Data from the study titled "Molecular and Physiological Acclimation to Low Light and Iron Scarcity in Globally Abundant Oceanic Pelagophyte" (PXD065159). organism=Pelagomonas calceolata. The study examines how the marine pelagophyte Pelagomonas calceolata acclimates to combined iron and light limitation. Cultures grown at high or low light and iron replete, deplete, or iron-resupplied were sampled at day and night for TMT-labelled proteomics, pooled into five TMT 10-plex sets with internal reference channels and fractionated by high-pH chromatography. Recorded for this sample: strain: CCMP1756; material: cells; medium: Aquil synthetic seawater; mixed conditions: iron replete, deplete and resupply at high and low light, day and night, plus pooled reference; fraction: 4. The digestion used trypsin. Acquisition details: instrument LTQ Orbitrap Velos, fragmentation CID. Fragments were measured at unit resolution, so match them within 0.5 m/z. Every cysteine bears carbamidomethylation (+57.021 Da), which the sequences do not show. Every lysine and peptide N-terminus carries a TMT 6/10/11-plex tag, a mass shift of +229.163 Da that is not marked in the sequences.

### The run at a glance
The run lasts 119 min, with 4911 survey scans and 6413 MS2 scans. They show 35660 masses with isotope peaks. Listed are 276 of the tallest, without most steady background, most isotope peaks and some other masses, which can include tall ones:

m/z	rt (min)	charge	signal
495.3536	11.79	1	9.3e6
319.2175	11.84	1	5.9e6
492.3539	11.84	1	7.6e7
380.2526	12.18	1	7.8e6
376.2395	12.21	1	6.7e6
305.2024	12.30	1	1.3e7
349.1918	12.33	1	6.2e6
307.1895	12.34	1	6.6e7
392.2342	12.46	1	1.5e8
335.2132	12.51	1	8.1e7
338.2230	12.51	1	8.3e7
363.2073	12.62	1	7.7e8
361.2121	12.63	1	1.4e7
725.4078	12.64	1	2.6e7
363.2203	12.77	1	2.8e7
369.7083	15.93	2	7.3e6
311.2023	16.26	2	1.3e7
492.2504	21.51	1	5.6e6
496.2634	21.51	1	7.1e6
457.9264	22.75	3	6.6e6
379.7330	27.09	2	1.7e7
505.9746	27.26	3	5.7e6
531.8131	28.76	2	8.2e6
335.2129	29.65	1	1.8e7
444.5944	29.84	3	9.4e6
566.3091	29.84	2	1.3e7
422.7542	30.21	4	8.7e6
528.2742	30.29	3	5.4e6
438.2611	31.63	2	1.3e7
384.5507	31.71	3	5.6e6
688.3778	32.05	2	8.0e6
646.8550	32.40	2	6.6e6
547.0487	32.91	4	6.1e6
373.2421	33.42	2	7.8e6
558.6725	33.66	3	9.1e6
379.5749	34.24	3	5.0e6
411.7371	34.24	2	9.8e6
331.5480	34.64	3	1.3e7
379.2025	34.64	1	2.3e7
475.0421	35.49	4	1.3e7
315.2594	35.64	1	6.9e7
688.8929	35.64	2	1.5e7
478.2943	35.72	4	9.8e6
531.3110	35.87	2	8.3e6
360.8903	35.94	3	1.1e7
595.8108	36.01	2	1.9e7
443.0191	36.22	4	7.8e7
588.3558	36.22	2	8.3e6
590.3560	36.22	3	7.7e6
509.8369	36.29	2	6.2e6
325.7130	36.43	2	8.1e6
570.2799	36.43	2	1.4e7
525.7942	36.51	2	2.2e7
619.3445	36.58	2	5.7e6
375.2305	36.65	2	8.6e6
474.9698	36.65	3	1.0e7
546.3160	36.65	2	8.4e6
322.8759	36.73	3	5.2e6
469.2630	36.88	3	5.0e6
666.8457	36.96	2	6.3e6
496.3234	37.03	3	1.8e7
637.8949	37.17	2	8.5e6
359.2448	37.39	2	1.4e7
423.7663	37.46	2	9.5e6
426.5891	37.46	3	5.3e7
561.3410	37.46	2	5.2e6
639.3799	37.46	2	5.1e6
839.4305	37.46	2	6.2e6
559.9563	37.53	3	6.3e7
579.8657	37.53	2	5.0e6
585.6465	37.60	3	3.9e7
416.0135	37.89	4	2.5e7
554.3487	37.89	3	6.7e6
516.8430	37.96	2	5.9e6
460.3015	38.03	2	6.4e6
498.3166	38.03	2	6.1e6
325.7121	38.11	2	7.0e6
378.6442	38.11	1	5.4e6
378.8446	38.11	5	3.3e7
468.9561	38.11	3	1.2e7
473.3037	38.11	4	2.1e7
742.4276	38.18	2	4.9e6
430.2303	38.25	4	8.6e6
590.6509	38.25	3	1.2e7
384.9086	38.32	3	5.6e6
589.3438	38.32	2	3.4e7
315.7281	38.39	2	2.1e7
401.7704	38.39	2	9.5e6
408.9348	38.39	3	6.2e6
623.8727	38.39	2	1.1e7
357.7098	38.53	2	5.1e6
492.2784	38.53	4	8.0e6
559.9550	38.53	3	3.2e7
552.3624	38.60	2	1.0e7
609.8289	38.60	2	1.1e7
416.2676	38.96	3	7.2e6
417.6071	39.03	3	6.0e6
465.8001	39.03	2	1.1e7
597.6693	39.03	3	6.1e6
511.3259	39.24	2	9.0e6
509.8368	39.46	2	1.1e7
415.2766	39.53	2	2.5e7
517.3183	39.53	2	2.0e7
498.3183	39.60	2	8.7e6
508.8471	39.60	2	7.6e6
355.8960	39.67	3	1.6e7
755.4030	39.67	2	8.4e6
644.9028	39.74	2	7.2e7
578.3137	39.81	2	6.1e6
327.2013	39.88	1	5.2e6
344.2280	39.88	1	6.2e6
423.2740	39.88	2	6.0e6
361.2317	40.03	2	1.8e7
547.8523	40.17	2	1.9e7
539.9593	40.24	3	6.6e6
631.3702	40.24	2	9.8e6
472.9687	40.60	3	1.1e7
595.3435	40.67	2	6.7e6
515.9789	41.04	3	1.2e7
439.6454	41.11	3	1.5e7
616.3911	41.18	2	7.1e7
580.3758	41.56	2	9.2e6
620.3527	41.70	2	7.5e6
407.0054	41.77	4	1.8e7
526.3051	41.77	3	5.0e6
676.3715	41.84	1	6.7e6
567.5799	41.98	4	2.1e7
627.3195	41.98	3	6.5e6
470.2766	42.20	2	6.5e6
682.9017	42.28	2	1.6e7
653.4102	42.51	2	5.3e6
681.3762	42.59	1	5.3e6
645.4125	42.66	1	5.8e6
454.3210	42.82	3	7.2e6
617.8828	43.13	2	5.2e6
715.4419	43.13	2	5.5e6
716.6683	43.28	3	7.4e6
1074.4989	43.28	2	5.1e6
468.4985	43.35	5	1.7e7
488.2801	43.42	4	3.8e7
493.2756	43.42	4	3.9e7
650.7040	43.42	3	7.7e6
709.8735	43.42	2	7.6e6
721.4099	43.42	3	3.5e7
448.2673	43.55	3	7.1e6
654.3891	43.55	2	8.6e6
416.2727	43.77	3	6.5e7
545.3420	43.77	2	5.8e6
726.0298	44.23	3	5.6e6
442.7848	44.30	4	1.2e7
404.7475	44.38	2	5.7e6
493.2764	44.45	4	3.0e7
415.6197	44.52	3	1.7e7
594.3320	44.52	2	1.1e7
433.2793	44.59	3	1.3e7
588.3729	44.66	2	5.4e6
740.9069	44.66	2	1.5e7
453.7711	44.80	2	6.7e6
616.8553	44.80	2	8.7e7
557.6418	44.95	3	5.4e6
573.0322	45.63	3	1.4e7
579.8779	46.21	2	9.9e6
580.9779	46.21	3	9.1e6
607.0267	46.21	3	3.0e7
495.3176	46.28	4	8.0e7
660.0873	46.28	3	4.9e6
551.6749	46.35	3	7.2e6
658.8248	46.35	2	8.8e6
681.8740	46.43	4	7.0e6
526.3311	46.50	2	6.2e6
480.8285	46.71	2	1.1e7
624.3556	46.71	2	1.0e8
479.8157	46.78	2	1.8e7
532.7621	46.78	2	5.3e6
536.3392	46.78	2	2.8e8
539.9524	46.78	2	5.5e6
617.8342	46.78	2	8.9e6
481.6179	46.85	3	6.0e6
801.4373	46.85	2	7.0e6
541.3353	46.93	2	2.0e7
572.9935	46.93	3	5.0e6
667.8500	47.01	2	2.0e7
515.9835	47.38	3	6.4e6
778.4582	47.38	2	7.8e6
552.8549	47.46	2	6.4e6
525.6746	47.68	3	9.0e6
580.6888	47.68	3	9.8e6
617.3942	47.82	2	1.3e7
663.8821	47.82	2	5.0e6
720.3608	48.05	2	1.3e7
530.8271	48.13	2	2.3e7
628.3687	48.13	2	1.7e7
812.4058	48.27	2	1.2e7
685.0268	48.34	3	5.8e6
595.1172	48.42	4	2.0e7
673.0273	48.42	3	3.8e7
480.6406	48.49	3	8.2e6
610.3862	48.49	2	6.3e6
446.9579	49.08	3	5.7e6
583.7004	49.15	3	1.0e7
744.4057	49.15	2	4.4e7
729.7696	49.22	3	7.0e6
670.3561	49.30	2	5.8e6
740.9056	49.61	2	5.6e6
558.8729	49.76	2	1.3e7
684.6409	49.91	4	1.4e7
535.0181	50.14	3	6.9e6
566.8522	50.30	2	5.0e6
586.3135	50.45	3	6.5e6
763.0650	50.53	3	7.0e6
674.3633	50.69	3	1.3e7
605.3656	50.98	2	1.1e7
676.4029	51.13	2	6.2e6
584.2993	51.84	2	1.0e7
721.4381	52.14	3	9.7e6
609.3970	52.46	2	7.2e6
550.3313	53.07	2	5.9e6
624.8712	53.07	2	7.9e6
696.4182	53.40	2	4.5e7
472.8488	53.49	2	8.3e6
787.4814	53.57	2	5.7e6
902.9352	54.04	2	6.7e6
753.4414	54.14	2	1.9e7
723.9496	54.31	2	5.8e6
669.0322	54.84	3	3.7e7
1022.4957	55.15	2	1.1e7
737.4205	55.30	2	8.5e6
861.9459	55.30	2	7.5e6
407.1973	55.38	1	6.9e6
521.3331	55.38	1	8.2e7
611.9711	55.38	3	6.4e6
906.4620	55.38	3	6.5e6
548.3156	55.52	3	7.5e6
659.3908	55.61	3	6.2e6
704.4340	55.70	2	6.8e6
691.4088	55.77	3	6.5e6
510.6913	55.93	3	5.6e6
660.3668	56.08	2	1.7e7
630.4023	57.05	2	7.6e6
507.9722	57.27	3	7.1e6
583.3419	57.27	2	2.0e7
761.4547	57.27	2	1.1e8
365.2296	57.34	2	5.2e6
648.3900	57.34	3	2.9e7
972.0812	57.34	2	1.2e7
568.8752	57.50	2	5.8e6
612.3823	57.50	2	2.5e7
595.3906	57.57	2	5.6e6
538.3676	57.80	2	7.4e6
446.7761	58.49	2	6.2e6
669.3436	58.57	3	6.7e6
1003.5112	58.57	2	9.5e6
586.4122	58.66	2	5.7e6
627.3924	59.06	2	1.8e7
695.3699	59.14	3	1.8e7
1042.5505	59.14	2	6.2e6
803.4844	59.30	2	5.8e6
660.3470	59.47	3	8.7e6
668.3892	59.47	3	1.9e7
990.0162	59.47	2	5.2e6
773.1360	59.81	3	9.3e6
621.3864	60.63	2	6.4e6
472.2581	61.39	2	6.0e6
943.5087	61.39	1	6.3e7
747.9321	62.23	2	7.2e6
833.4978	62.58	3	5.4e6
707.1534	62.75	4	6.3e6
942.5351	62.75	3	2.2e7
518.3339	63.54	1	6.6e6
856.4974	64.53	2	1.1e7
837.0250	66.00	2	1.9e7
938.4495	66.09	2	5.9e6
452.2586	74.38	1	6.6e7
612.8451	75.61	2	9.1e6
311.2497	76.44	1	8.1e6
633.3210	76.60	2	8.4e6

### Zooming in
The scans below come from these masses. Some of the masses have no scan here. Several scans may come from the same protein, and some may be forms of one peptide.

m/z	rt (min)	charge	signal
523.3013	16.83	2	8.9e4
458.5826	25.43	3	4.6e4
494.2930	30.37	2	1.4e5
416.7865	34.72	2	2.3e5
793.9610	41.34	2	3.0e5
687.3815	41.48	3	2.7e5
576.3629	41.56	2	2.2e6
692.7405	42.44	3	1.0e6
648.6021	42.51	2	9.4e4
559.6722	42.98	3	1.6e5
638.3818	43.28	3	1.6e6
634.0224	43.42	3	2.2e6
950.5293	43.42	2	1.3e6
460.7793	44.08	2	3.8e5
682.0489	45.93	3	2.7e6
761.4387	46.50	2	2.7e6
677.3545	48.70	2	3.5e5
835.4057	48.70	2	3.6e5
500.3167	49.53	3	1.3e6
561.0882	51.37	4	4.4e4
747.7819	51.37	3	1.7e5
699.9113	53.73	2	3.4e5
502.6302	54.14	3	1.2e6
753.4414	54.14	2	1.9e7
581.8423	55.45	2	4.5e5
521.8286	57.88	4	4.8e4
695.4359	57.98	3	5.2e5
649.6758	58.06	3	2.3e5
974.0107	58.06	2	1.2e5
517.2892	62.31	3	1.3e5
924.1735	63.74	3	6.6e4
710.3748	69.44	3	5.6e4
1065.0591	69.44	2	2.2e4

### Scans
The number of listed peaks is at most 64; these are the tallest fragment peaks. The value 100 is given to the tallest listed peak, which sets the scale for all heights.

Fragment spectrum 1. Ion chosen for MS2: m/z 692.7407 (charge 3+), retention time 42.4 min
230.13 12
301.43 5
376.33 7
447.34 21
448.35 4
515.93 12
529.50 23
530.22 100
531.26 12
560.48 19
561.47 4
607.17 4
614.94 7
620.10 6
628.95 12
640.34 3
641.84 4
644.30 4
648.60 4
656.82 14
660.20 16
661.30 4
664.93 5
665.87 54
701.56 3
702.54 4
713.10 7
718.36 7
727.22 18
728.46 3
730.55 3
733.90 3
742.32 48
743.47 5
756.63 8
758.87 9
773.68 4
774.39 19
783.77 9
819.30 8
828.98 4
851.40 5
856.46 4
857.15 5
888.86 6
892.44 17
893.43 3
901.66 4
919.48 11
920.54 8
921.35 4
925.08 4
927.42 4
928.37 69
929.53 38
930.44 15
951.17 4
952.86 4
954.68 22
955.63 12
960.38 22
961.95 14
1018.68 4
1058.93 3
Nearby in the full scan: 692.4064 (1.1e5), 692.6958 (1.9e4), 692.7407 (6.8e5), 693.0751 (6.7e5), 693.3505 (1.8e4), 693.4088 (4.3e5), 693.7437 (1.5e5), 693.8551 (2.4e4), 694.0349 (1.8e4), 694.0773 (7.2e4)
Candidate: ANDNGKPTM[Oxidation]IIAK
Est. probability: 0.95
Competing matches: n/a
Fragment ions:
530.22  b3 or b6²⁺
447.34  y2
774.39  y10²⁺
560.48  y3
628.95  b8²⁺
758.87  b10²⁺
376.33  y1
1018.68  y7
561.47  y3 13C
702.54  b9²⁺
644.30  b4
448.35  y2 13C

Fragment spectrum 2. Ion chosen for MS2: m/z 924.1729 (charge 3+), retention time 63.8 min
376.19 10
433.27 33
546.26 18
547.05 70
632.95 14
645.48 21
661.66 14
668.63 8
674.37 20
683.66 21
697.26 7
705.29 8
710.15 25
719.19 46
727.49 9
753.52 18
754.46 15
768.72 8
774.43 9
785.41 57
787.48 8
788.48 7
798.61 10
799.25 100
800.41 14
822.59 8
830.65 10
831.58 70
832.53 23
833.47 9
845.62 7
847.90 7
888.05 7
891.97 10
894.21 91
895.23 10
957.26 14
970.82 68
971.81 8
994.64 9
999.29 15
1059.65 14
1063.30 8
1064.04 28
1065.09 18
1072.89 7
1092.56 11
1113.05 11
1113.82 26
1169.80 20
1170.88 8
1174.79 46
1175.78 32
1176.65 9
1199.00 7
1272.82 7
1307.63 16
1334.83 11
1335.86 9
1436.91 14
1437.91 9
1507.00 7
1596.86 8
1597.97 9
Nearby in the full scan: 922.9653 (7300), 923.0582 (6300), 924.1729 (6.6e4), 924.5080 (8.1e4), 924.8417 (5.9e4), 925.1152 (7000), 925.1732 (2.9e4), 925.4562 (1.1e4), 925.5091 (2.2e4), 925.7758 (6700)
Candidate: GKGEFDATTACPFVGEVLGK
Est. probability: 0.99
Competing matches: n/a
Fragment ions:
799.25  b11²⁺
831.58  y6
547.05  b6²⁺
970.82  b14²⁺ or y16²⁺
719.19  b10²⁺
1174.79  y9
433.27  y2
1175.78  y9 13C
710.15  b10-H2O²⁺
832.53  y6 13C
645.48  y4
683.66  b9²⁺
1169.80  b18²⁺
546.26  y3
999.29  b15²⁺
632.95  b8²⁺
1436.91  b10
1059.65  y8-H2O
1334.83  y10
1092.56  b6
1113.05  b17²⁺
376.19  y1
830.65  b4
1437.91  b10 13C
1335.86  y10 13C
1597.97  b11 13C
774.43  y5
1596.86  b11
1507.00  y12
847.90  b12²⁺

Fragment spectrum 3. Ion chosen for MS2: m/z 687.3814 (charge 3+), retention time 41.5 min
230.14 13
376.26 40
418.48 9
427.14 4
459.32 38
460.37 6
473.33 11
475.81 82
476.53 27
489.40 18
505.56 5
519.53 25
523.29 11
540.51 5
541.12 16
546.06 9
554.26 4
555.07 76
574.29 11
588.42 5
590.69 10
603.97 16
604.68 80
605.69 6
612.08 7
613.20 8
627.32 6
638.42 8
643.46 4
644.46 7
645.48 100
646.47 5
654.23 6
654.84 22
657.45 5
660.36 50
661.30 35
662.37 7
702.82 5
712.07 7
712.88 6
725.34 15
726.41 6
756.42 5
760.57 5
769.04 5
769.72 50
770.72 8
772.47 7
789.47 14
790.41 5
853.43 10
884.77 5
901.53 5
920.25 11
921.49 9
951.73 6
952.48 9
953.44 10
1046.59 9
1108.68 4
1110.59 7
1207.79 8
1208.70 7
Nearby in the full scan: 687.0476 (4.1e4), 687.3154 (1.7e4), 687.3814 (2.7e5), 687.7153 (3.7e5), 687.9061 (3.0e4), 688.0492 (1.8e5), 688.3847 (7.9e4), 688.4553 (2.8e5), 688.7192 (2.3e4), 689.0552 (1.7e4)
Candidate: KFTDSAVQSDM[Oxidation]K
Est. probability: 0.99
Competing matches: n/a
Fragment ions:
475.81  b4²⁺
604.68  b7²⁺
555.07  b6²⁺
769.72  b10²⁺
376.26  y1
519.53  b5²⁺
654.84  y10-H2O²⁺
725.34  y4
523.29  y2
853.43  y5
952.48  y6
418.48  b3²⁺
546.06  b6-H2O²⁺
638.42  y3
613.20  y9²⁺
1207.79  b7
712.07  b9²⁺
1208.70  b7 13C
1110.59  y8
726.41  y4 13C
760.57  b10-H2O²⁺
1108.68  b6

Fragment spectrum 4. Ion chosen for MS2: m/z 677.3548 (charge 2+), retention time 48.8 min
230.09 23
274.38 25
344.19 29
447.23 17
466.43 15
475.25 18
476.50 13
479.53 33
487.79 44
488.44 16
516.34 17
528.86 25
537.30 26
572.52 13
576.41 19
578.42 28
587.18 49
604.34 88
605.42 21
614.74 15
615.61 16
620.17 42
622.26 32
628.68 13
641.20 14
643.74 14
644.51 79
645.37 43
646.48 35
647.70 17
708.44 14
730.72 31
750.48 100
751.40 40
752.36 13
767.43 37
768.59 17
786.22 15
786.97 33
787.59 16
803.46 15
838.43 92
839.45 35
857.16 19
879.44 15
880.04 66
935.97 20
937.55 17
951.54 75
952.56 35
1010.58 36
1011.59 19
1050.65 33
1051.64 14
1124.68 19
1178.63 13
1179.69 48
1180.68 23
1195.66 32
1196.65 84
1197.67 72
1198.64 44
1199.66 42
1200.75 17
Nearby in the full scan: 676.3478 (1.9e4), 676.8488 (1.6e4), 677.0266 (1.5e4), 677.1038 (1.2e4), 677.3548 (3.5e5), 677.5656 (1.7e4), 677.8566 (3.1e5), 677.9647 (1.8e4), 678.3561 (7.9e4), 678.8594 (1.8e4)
Candidate: NMEYAIVER
Est. probability: 0.99
Competing matches: n/a
Fragment ions:
750.48  y6
838.43  b5
604.34  b3
951.54  b6
1179.69  b8
751.40  y6 13C
767.43  b4
1010.58  y8
952.56  b6 13C
839.45  b5 13C
1050.65  b7
344.19  b1
1180.68  b8 13C
605.42  b3 13C
1011.59  y8 13C
576.41  a3
475.25  b2
447.23  a2
768.59  b4 13C
516.34  y4
879.44  y7
1051.64  b7 13C

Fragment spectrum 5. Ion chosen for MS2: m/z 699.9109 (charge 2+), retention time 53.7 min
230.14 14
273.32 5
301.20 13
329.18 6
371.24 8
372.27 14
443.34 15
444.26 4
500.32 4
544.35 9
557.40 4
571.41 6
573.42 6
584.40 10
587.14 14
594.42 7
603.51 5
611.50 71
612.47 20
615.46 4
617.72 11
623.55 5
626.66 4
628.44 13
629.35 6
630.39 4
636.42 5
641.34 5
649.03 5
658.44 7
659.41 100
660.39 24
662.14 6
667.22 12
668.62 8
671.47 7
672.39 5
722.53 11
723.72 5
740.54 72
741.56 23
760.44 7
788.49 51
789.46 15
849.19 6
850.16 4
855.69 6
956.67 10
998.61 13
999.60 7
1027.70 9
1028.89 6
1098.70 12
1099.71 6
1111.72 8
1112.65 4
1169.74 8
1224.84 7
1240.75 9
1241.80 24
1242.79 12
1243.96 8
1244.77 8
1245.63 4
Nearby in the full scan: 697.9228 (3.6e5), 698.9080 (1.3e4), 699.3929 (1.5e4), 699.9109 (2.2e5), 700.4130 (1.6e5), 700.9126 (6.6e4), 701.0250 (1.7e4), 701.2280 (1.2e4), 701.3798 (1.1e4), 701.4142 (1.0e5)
Candidate: AAATDEPLLLR
Est. probability: 0.99
Competing matches: n/a
Fragment ions:
659.41  b5
740.54  y6
611.50  y5
788.49  b6
660.39  b5 13C
741.56  y6 13C
612.47  y5 13C
789.46  b6 13C
443.34  b3
372.27  b2
301.20  b1
998.61  b8
1098.70  y10
722.53  y6-H2O
956.67  y8
544.35  b4
1027.70  y9
1111.72  b9
760.44  a6
999.60  b8 13C
594.42  y5-NH3
1224.84  b10
1099.71  y10 13C
855.69  y7
1028.89  y9 13C
273.32  a1
641.34  b5-H2O
723.72  y6-H2O 13C
444.26  b3 13C
1112.65  b9 13C

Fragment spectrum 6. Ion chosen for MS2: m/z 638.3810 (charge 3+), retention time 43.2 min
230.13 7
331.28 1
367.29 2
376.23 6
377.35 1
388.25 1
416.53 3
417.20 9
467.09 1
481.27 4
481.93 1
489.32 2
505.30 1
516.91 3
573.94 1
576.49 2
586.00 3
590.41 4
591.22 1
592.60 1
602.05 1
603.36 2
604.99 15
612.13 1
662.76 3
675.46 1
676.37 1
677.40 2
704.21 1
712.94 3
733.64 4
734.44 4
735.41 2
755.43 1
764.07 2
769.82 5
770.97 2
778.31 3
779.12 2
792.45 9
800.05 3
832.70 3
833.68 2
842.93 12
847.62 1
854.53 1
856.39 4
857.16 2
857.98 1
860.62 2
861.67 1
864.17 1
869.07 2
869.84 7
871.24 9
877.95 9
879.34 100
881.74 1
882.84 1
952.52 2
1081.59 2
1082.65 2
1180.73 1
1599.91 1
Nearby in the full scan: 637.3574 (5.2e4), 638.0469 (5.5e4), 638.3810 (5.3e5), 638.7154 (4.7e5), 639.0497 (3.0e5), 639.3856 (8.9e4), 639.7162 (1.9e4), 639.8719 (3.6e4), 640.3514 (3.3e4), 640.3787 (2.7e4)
Candidate: TGTTSGFAEVKK
Est. probability: 0.99
Competing matches: n/a
Fragment ions:
417.20  y3²⁺
792.45  y11²⁺
376.23  y1
769.82  b11²⁺
733.64  y2
662.76  y8²⁺
832.70  y3
712.94  y9²⁺
516.91  y5²⁺
1081.59  b9
367.29  y2²⁺
1082.65  b9 13C
833.68  y3 13C
952.52  b8
377.35  y1 13C

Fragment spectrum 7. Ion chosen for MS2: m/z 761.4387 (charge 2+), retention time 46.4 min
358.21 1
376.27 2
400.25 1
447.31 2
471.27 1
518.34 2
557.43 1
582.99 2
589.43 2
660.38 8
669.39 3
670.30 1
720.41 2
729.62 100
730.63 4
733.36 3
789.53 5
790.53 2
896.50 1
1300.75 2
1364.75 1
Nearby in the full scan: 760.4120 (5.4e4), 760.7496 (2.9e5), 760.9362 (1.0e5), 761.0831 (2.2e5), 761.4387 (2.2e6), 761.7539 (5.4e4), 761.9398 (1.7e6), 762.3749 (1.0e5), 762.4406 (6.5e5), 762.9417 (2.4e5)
Candidate: GLAM[Oxidation]DSIAAAK
Est. probability: 0.90
Competing matches: n/a
Fragment ions:
789.53  y6
733.36  b5
376.27  y1
518.34  y3
589.43  y4
447.31  y2
790.53  y6 13C
471.27  b3
400.25  b2

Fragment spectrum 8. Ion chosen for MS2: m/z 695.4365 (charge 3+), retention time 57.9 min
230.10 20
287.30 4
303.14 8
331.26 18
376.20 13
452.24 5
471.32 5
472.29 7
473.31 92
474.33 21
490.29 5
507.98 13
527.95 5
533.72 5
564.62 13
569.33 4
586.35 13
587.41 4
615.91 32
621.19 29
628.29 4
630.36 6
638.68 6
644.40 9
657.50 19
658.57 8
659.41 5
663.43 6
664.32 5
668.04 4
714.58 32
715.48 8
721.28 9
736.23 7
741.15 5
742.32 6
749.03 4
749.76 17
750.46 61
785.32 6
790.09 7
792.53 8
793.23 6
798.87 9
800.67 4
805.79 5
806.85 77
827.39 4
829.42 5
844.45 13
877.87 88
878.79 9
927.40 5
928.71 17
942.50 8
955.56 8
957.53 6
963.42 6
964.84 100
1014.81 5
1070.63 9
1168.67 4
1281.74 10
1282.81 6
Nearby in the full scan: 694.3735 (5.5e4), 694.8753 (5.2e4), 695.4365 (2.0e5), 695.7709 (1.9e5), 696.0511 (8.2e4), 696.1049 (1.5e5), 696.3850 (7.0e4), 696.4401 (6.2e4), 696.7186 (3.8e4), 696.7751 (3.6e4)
Candidate: TPSEAELLKAIPK
Est. probability: 0.99
Competing matches: n/a
Fragment ions:
473.31  y2
877.87  y12²⁺
806.85  b11²⁺
714.58  b9²⁺
621.19  y7²⁺
474.33  y2 13C
657.50  y4
331.26  b1
749.76  b10²⁺
586.35  y3
507.98  y5²⁺
376.20  y1
844.45  b6
564.62  y6²⁺
644.40  b4
1070.63  b8
721.28  y9²⁺
658.57  y4 13C
957.53  b7
1014.81  y5
587.41  y3 13C

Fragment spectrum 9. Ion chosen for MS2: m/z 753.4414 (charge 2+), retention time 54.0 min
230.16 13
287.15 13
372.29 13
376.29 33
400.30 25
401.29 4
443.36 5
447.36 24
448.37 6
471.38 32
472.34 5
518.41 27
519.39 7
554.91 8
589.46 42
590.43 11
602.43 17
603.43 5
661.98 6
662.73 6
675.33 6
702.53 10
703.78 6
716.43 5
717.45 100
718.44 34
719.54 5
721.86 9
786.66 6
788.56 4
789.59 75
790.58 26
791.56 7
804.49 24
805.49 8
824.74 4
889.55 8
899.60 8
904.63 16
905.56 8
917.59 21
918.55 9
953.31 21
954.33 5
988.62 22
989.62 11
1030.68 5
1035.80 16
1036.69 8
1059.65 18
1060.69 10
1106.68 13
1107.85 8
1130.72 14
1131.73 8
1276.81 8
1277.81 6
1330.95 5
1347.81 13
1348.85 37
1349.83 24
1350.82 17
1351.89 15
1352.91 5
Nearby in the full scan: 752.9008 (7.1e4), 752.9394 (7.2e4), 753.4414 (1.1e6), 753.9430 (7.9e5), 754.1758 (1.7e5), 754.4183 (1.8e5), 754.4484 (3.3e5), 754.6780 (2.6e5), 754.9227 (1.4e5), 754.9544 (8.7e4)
Compared with scan 7, this peptide measures about 15.99 Da lighter. Recurring here: scan 7's b2, b3, y1, y2, y3, y4 and y6. Shifted by that mass: that scan's b5 to 717.45.
Candidate: GLAMDSIAAAK
Est. probability: 0.99
Competing matches: n/a
Fragment ions:
717.45  b5
789.59  y6
589.46  y4
718.44  b5 13C
376.29  y1
471.38  b3
518.41  y3
790.58  y6 13C
400.30  b2
804.49  b6
447.36  y2
988.62  b8
917.59  b7
1059.65  b9
602.43  b4
1035.80  y8
904.63  y7
1130.72  b10
372.29  a2
1106.68  y9
287.15  b1
590.43  y4 13C
989.62  b8 13C
1060.69  b9 13C
702.53  y5
918.55  b7 13C
1131.73  b10 13C
905.56  y7 13C
805.49  b6 13C
1036.69  y8 13C
889.55  a7
1107.85  y9 13C
899.60  b7-H2O
519.39  y3 13C
448.37  y2 13C
603.43  b4 13C
472.34  b3 13C
443.36  a3
401.29  b2 13C

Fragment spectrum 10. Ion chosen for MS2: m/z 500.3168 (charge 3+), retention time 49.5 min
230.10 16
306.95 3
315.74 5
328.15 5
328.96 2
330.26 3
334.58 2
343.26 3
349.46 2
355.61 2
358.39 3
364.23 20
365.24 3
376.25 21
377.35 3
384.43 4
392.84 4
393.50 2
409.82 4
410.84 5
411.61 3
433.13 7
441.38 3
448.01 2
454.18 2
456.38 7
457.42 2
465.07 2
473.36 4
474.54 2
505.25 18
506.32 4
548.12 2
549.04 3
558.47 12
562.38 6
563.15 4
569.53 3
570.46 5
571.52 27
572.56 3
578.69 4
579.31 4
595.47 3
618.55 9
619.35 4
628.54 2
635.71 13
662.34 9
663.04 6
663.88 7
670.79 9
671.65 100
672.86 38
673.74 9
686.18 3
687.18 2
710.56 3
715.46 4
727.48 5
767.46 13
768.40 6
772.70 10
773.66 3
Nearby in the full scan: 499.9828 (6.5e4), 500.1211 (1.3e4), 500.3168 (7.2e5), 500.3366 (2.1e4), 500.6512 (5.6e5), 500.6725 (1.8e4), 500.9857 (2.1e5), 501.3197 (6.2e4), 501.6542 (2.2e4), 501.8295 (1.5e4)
Candidate: LLRDGPLEK
Est. probability: 0.99
Competing matches: n/a
Fragment ions:
376.25  y1
364.23  b4²⁺
505.25  y2
767.46  b5-NH3
772.70  y5
618.55  y3
456.38  b2
768.40  b5-NH3 13C
727.48  b4
715.46  y4
506.32  y2 13C
619.35  y3 13C
377.35  y1 13C
343.26  b1
773.66  y5 13C
457.42  b2 13C

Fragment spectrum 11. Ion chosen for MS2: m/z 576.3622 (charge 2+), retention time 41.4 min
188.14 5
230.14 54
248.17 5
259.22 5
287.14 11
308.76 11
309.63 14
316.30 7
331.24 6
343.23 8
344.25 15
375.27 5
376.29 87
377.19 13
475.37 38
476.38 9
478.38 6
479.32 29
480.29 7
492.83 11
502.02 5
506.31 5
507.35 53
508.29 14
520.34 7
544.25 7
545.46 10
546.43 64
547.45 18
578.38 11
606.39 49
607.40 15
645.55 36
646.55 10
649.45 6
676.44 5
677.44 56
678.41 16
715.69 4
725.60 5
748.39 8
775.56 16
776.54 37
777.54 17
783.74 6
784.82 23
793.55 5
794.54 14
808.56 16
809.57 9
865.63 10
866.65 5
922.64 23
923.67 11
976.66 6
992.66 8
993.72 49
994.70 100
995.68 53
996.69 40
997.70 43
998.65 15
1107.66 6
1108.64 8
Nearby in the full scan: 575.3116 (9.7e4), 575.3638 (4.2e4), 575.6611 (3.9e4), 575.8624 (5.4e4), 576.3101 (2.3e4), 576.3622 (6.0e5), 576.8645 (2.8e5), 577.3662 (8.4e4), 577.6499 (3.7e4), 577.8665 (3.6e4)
Candidate: GGYVAVK
Est. probability: 0.99
Competing matches: n/a
Fragment ions:
376.29  y1
546.43  y3
677.44  b5
507.35  b3
606.39  b4
475.37  y2
776.54  b6
645.55  y4
479.32  a3
547.45  y3 13C
777.54  b6 13C
678.41  b5 13C
808.56  y5
344.25  b2
607.40  b4 13C
508.29  b3 13C
377.19  y1 13C
578.38  a4
287.14  b1
646.55  y4 13C
865.63  y6
476.38  y2 13C
809.57  y5 13C
316.30  a2
649.45  a5
866.65  y6 13C
259.22  a1

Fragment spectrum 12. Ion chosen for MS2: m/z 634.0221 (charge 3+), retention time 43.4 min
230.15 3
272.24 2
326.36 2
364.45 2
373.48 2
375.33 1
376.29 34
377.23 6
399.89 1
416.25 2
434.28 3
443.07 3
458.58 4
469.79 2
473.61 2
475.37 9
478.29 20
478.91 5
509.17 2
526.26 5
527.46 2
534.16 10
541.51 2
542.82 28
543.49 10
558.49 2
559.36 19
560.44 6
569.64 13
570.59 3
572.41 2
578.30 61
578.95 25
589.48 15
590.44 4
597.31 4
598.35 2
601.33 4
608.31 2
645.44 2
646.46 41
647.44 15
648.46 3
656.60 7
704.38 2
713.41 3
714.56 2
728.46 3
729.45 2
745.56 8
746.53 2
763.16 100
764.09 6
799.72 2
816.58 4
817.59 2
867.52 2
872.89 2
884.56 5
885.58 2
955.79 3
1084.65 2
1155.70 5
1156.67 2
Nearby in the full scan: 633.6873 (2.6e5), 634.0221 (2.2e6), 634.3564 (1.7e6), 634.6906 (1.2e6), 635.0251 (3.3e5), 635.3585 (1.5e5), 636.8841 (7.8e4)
Candidate: EVTPGGNAEAVGNVK
Est. probability: 0.99
Competing matches: n/a
Fragment ions:
763.16  b14²⁺
578.30  b10²⁺
646.46  y4
376.29  y1
542.82  b9²⁺
478.29  b8²⁺
559.36  b3
589.48  y3
647.44  y4 13C
569.64  b10-H2O²⁺
534.16  b9-H2O²⁺
475.37  y2
745.56  y5
560.44  b3 13C
377.23  y1 13C
1155.70  b10
884.56  b7
816.58  y6
590.44  y3 13C
728.46  y5-NH3
572.41  y3-NH3
746.53  y5 13C
473.61  y7²⁺
373.48  y5²⁺
1084.65  b9
885.58  b7 13C
817.59  y6 13C
1156.67  b10 13C
729.45  y5-NH3 13C

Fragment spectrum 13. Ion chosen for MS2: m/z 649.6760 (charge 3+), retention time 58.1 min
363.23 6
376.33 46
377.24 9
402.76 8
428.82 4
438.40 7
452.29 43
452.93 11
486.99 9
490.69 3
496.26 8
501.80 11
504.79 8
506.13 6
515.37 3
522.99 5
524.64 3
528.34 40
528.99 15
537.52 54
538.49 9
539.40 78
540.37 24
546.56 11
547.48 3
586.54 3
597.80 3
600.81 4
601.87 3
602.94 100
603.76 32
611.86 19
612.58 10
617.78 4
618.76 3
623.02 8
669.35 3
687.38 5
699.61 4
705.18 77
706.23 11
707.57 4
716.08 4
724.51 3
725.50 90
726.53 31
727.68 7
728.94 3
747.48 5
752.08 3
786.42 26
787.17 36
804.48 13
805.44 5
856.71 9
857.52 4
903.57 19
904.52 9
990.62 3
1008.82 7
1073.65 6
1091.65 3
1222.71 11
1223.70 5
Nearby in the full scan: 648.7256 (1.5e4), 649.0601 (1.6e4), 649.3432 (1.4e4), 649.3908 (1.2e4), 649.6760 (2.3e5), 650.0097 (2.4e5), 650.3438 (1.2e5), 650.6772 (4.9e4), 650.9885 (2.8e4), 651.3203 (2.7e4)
Candidate: VAM[Oxidation]EAGVSTMWYK
Est. probability: 0.99
Competing matches: n/a
Fragment ions:
602.94  b10-H2O²⁺
725.50  y3
539.40  y2
705.18  b11²⁺
537.52  b9-H2O²⁺
376.33  y1
452.29  b7²⁺
726.53  y3 13C
786.42  b12²⁺ or b6-H2O
540.37  y2 13C
903.57  b7
611.86  b10²⁺
804.48  b6
546.56  b9²⁺
1222.71  b10
377.24  y1 13C
486.99  b8-H2O²⁺
904.52  b7 13C
856.71  y4
496.26  b8²⁺
402.76  b6²⁺
363.23  y3²⁺
1073.65  b9-H2O
522.99  y6²⁺
747.48  b5
805.44  b6 13C
1223.70  b10 13C
428.82  y4²⁺
600.81  y8²⁺
707.57  y3-H2O
857.52  y4 13C
990.62  b8
1091.65  b9

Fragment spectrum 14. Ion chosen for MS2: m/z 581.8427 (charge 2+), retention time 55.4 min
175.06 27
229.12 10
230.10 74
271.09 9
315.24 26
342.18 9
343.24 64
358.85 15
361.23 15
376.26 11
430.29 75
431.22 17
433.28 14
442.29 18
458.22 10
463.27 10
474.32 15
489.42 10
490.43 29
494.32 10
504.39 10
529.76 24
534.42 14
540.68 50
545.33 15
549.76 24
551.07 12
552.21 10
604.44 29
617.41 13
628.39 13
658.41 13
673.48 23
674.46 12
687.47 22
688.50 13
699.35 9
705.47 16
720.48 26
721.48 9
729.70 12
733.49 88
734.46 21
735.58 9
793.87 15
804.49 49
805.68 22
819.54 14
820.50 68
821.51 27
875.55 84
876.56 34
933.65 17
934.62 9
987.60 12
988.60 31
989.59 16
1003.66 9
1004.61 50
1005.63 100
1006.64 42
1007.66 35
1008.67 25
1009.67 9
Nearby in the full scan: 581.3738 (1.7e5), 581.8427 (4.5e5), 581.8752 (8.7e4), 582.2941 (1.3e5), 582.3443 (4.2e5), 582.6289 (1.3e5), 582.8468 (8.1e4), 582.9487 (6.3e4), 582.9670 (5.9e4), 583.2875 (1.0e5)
Candidate: LFNEAALR
Est. probability: 0.99
Competing matches: n/a
Fragment ions:
733.49  b4
875.55  b6
430.29  y4
820.50  y7
343.24  b1
804.49  b5
876.56  b6 13C
988.60  b7
604.44  b3
490.43  b2
821.51  y7 13C
175.06  y1
315.24  a1
673.48  y6
805.68  b5 13C
734.46  b4 13C
431.22  y4 13C
989.59  b7 13C
674.46  y6 13C

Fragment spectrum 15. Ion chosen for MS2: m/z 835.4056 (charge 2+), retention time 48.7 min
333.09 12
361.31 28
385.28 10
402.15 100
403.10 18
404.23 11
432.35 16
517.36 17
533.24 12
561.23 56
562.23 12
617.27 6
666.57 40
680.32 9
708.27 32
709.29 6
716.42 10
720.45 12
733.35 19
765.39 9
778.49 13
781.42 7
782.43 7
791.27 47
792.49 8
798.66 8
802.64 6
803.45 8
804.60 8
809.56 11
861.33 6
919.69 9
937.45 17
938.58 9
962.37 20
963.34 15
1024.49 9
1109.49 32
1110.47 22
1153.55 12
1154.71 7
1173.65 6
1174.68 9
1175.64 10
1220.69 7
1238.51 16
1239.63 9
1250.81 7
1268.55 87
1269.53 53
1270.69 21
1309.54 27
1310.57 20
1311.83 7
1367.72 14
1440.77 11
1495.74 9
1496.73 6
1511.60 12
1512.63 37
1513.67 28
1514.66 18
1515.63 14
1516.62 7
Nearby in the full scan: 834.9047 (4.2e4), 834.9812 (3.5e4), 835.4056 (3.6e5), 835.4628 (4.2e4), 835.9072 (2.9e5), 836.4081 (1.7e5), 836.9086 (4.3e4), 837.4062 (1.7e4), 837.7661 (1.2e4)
Candidate: MAEFTQSEDVGAR
Est. probability: 0.99
Competing matches: n/a
Fragment ions:
402.15  y4
1268.55  b9
561.23  b3
1269.53  b9 13C
791.27  b5-H2O
1109.49  y10
708.27  b4
361.31  b1
1309.54  y12
1110.47  y10 13C
962.37  y9
1310.57  y12 13C
733.35  y7
403.10  y4 13C
517.36  y5
937.45  b6
1238.51  y11
432.35  b2
963.34  y9 13C
1367.72  b10
333.09  a1
533.24  a3
562.23  b3 13C
1153.55  b8
385.28  y4-NH3
938.58  b6 13C
1495.74  b12
680.32  a4
1239.63  y11 13C
1024.49  b7
1154.71  b8 13C
781.42  a5
861.33  y8
1496.73  b12 13C
709.29  b4 13C

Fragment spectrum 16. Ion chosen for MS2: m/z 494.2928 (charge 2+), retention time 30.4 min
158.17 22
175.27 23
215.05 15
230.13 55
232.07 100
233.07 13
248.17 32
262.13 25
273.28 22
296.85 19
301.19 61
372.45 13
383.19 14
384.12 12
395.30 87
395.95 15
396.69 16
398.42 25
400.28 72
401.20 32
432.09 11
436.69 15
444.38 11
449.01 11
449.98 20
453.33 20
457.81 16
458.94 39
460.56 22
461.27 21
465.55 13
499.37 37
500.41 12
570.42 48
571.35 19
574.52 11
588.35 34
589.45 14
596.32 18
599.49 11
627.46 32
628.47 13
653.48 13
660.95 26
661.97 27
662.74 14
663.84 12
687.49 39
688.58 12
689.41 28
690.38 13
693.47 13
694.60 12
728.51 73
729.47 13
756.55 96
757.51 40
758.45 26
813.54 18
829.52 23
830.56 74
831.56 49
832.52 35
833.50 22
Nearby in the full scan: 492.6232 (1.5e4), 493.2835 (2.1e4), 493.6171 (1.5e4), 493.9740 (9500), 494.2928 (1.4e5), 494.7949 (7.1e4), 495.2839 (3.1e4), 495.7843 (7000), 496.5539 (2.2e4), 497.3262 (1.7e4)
Candidate: AVVAGEGR
Est. probability: 0.90
Competing matches: n/a
Fragment ions:
232.07  y2
756.55  b6
400.28  b2
301.19  b1
570.42  b4
757.51  b6 13C
687.49  y7
499.37  b3
588.35  y6
627.46  b5
175.27  y1
158.17  y1-NH3
273.28  a1
813.54  b7
589.45  y6 13C
628.47  b5 13C
500.41  b3 13C
688.58  y7 13C

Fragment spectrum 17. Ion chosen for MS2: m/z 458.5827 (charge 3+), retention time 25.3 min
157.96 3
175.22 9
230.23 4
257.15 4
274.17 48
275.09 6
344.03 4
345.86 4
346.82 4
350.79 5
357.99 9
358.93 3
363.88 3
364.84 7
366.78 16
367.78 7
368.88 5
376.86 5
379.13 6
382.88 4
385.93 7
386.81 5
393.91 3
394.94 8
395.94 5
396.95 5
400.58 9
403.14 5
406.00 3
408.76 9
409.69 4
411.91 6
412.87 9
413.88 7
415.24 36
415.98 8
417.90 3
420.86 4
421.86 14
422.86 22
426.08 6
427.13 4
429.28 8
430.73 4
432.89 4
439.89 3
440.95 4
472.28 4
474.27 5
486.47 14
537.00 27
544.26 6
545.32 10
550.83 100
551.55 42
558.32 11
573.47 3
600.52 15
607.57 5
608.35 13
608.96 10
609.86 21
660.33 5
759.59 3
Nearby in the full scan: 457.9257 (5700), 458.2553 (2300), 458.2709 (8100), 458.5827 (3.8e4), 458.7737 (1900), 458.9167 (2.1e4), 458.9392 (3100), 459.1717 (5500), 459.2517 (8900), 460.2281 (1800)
Candidate: QAERDAAEVR
Est. probability: 0.99
Competing matches: n/a
Fragment ions:
550.83  b8²⁺
274.17  y2
415.24  b5²⁺
600.52  b9²⁺
486.47  b7²⁺
558.32  b3
545.32  y5
408.76  y7²⁺
175.22  y1
357.99  b4²⁺
429.28  b2
474.27  y4
660.33  y6
257.15  y2-NH3

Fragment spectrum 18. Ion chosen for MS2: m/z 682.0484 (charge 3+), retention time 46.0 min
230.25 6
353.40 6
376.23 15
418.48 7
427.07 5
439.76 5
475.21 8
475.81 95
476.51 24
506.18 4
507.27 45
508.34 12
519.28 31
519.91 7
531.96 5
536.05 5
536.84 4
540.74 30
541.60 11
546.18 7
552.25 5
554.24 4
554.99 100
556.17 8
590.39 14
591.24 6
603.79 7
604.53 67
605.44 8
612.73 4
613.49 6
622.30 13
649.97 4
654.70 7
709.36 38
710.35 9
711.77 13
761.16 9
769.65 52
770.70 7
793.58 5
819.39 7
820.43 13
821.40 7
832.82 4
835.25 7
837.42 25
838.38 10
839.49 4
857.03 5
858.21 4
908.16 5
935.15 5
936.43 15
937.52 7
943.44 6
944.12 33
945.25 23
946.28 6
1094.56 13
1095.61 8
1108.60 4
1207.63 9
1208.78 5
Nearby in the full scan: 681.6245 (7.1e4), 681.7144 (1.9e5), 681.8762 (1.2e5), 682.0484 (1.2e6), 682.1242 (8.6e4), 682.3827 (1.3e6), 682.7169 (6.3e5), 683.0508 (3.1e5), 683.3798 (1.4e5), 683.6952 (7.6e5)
Compared with scan 3, this peptide measures about 16.00 Da lighter. Shared peaks include scan 3's b5²⁺, b6, b6²⁺, b7, b7²⁺, b9²⁺, b10²⁺ and y1. Moved by the same mass: scan 3's y2 to 507.27, y3 to 622.30, y4 to 709.36, y5 to 837.42, y6 to 936.43.
Candidate: KFTDSAVQSDMK
Est. probability: 0.99
Competing matches: n/a
Fragment ions:
554.99  b6²⁺
475.81  b4²⁺
604.53  b7²⁺
769.65  b10²⁺
507.27  y2
709.36  y4
519.28  b5²⁺
837.42  y5
936.43  y6
376.23  y1
711.77  b9²⁺
1094.56  y8
622.30  y3
820.43  y5-NH3
508.34  y2 13C
838.38  y5 13C
1207.63  b7
710.35  y4 13C
1095.61  y8 13C
821.40  y5-NH3 13C
937.52  y6 13C
819.39  y5-H2O
1208.78  b7 13C
1108.60  b6

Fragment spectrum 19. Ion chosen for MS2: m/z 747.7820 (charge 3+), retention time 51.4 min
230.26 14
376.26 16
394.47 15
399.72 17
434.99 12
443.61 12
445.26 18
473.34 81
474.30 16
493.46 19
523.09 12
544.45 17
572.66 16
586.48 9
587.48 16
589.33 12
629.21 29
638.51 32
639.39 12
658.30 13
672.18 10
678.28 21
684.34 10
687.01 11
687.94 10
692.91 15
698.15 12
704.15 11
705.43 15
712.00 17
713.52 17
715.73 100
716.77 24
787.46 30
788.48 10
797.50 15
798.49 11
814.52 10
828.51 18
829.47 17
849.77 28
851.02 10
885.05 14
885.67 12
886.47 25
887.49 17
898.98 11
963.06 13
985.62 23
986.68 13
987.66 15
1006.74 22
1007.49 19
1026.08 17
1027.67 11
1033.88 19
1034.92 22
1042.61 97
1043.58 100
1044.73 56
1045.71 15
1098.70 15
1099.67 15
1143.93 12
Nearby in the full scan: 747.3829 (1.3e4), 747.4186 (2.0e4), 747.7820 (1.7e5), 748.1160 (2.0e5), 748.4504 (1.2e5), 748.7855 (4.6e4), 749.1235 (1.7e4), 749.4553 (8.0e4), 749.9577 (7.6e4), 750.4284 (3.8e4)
Candidate: SQVNEVVLVGGSTRIPK
Est. probability: 0.99
Competing matches: n/a
Fragment ions:
473.34  y2
787.46  b5
629.21  y10²⁺
849.77  y14²⁺
886.47  b6
985.62  b7
445.26  b2
828.51  b14²⁺
887.49  b6 13C
544.45  b3
376.26  y1
474.30  y2 13C
572.66  y9²⁺
987.66  y7
1098.70  b8
885.05  b15²⁺
986.68  b7 13C
963.06  y16²⁺
523.09  y8²⁺
1027.67  y8-NH3
788.48  b5 13C
586.48  y3

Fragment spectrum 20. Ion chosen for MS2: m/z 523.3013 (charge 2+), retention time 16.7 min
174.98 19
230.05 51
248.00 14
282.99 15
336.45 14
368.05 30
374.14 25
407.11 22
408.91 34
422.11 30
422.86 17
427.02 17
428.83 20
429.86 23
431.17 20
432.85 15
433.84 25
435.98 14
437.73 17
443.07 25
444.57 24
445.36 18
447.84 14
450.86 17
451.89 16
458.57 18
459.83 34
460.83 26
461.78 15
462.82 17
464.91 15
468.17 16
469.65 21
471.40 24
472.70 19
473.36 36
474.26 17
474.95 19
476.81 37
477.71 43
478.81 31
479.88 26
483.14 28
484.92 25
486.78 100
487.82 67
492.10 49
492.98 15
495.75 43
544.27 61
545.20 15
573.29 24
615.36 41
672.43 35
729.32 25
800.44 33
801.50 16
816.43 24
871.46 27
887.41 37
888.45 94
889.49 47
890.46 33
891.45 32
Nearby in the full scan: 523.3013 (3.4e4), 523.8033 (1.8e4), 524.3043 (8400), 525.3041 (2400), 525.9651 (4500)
Candidate: SGVAAGQAR
Est. probability: 0.95
Competing matches: n/a
Fragment ions:
544.27  b4
615.36  b5
473.36  b3
672.43  y7
800.44  b7
871.46  b8
374.14  y3 or b2
729.32  y8
573.29  y6
431.17  y4
174.98  y1
801.50  b7 13C
545.20  b4 13C

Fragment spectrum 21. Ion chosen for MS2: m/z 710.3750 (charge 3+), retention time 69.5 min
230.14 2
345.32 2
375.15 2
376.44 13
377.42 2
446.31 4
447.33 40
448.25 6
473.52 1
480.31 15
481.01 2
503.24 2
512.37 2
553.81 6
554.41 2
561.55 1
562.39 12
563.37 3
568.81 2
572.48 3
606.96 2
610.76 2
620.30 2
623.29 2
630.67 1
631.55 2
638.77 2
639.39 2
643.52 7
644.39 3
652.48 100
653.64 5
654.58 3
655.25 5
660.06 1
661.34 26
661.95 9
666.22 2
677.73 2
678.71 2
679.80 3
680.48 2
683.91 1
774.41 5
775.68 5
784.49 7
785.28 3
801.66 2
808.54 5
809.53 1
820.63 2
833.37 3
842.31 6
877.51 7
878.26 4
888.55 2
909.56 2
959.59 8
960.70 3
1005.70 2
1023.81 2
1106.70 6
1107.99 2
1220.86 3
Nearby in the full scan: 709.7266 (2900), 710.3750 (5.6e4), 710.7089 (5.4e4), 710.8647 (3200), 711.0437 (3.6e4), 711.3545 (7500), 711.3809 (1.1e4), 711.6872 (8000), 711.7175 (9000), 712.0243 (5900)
Candidate: N[Deamidated]QVAMNAFNTVFDAK
Est. probability: 0.95
Competing matches: NQ[Deamidated]VAMNAFNTVFDAK (prob. 0.05)
Fragment ions (top candidate):
652.48  b10-H2O²⁺
447.33  y2
661.34  b10²⁺
480.31  b7²⁺
376.44  y1
562.39  y3
959.59  b7
643.52  b4
877.51  b14²⁺
784.49  b12²⁺
448.25  y2 13C
1106.70  b8
553.81  b8²⁺
808.54  y5
774.41  b5
563.37  y3 13C
644.39  b4 13C
1220.86  b9
572.48  b3
960.70  b7 13C
888.55  b6
345.32  b1
377.42  y1 13C
809.53  y5 13C

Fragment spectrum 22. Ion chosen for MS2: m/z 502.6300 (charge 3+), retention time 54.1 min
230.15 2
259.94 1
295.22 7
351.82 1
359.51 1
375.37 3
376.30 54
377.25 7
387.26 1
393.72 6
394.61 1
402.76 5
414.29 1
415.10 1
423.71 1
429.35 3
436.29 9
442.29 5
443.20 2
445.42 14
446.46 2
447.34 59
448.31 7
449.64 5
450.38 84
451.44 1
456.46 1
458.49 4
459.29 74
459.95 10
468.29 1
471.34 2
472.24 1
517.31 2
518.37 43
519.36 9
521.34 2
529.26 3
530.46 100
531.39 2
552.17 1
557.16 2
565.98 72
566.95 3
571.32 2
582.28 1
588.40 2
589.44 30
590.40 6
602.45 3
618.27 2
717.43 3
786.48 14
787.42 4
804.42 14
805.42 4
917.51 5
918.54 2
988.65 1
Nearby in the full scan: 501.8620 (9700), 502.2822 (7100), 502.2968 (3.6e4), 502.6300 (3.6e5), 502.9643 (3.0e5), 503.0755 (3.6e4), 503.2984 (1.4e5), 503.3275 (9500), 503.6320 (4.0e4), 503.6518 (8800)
Same neutral mass as scan 9, at another charge and at about the same time. Shared peaks include scan 9's b4, b5, b6, b7, y1, y2, y3 and y4.
Candidate: GLAMDSIAAAK
Est. probability: 0.99
Competing matches: n/a
Fragment ions:
530.46  b9²⁺
450.38  b7-H2O²⁺
459.29  b7²⁺
565.98  b10²⁺
447.34  y2
376.30  y1
518.37  y3
589.44  y4
804.42  b6
786.48  b6-H2O
519.36  y3 13C
448.31  y2 13C
377.25  y1 13C
295.22  y4²⁺
393.72  b6-H2O²⁺
590.40  y4 13C
917.51  b7
402.76  b6²⁺
805.42  b6 13C
787.42  b6-H2O 13C
717.43  b5
429.35  y2-H2O
602.45  b4
918.54  b7 13C
521.34  b9-H2O²⁺

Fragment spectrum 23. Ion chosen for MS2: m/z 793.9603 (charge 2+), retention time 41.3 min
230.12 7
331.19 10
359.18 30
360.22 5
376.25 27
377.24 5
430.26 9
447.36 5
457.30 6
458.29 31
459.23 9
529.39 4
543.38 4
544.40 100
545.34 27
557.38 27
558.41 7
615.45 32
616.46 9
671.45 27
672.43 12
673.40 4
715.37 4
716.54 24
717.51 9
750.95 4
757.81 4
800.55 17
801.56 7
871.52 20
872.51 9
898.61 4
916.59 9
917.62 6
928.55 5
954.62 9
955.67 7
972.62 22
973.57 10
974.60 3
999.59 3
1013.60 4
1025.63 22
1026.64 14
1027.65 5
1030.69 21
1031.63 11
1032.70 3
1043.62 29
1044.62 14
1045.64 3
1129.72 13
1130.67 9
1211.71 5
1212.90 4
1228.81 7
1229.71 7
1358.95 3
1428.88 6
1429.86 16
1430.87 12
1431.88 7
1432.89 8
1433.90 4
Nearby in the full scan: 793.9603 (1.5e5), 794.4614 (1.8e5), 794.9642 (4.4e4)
Candidate: EVVNEATAPAK
Est. probability: 0.99
Competing matches: n/a
Fragment ions:
544.40  y3
615.45  y4
458.29  b2
359.18  b1
1043.62  b8
376.25  y1
671.45  b4
557.38  b3
545.34  y3 13C
716.54  y5
972.62  b7
1025.63  b8-H2O
1030.69  y8
871.52  b6
800.55  b5
1044.62  b8 13C
1026.64  b8-H2O 13C
1129.72  y9
672.43  b4 13C
1031.63  y8 13C
973.57  b7 13C
331.19  a1
717.51  y5 13C
459.23  b2 13C
616.46  y4 13C
1130.67  y9 13C
954.62  b7-H2O
916.59  y7
872.51  b6 13C
430.26  a2 or y2-NH3
1228.81  y10
558.41  b3 13C
1229.71  y10 13C
801.56  b5 13C
917.62  y7 13C
377.24  y1 13C
360.22  b1 13C
447.36  y2
529.39  a3
898.61  y7-H2O
1013.60  y8-NH3

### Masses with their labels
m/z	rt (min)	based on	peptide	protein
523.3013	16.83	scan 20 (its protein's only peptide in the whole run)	SGVAAGQAR	Zinc finger PHD-type domain-containing protein (A0A8J2SPN5) (rests on one peptide)
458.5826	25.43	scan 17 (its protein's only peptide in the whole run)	QAERDAAEVR	Ribosomal RNA-processing protein 14/surfeit locus protein 6 C-terminal domain-containing protein (A0A8J2SSP1) (rests on one peptide)
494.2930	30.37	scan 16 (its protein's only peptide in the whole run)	AVVAGEGR	RRM domain-containing protein (A0A8J2SHK5) (rests on one peptide)
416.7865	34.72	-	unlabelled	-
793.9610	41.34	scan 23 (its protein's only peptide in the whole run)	EVVNEATAPAK	MI domain-containing protein (A0A6S8U452) (rests on one peptide)
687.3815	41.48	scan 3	KFTDSAVQSDM[Oxidation]K	Heat shock protein 70 (A0A8J2SH46)
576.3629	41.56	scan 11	GGYVAVK	transketolase (A0A7S4E6F1)
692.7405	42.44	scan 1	ANDNGKPTM[Oxidation]IIAK	transketolase (A0A7S4E6F1)
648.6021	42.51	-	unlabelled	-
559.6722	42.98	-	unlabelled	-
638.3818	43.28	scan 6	TGTTSGFAEVKK	Uroporphyrinogen decarboxylase (A0A7S4E3W5)
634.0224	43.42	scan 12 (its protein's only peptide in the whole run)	EVTPGGNAEAVGNVK	PDZ domain-containing protein (A0A8J2SNZ3) (rests on one peptide)
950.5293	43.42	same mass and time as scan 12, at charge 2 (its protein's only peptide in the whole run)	EVTPGGNAEAVGNVK	PDZ domain-containing protein (A0A8J2SNZ3) (rests on one peptide)
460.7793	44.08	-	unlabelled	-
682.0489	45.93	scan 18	KFTDSAVQSDMK	Heat shock protein 70 (A0A8J2SH46)
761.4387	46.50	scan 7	GLAM[Oxidation]DSIAAAK	transketolase (A0A7S4E6F1)
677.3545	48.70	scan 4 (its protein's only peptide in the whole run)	NMEYAIVER	Glutamate synthase (A0A8J2WWR8) (rests on one peptide)
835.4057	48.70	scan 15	MAEFTQSEDVGAR	transketolase (A0A7S4E6F1)
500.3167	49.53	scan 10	LLRDGPLEK	Uroporphyrinogen decarboxylase (A0A7S4E3W5)
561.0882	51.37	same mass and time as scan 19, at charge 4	SQVNEVVLVGGSTRIPK	Heat shock protein 70 (A0A8J2SH46)
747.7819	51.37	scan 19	SQVNEVVLVGGSTRIPK	Heat shock protein 70 (A0A8J2SH46)
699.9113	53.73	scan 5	AAATDEPLLLR	Uroporphyrinogen decarboxylase (A0A7S4E3W5)
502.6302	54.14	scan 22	GLAMDSIAAAK	transketolase (A0A7S4E6F1)
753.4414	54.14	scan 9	GLAMDSIAAAK	transketolase (A0A7S4E6F1)
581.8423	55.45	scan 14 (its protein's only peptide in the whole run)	LFNEAALR	Nucleotide-diphospho-sugar transferase domain-containing protein (A0A8J2SJM8) (rests on one peptide)
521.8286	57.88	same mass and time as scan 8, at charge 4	TPSEAELLKAIPK	transketolase (A0A7S4E6F1)
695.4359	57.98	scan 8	TPSEAELLKAIPK	transketolase (A0A7S4E6F1)
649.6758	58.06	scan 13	VAM[Oxidation]EAGVSTMWYK	transketolase (A0A7S4E6F1)
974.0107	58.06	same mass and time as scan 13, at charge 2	VAM[Oxidation]EAGVSTMWYK	transketolase (A0A7S4E6F1)
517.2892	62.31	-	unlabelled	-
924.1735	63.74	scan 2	GKGEFDATTACPFVGEVLGK	Uroporphyrinogen decarboxylase (A0A7S4E3W5)
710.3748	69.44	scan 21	N[Deamidated]QVAMNAFNTVFDAK (site uncertain)	Heat shock protein 70 (A0A8J2SH46)
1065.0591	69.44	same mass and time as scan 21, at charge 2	N[Deamidated]QVAMNAFNTVFDAK (site uncertain)	Heat shock protein 70 (A0A8J2SH46)

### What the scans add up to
- Scans 1, 7, 8, 9, 11, 13, 15 and 22: 6 peptides of transketolase (PCAL00307_LOCUS8523, A0A7S4E6F1). These scans cover residues 66-76, 249-261, 290-302, 391-403, 595-601 and 662-674 of its 716 residues.
- Scans 2, 5, 6 and 10: 4 peptides of Uroporphyrinogen decarboxylase (PCAL00307_LOCUS4032, A0A7S4E3W5). These scans cover residues 47-57, 159-178, 208-219 and 349-357 of its 404 residues.
- Scans 3, 18, 19 and 21: 3 peptides of Heat shock protein 70 (PECAL_2P07290, A0A8J2SH46). These scans cover residues 59-73, 79-90 and 331-347 of its 660 residues.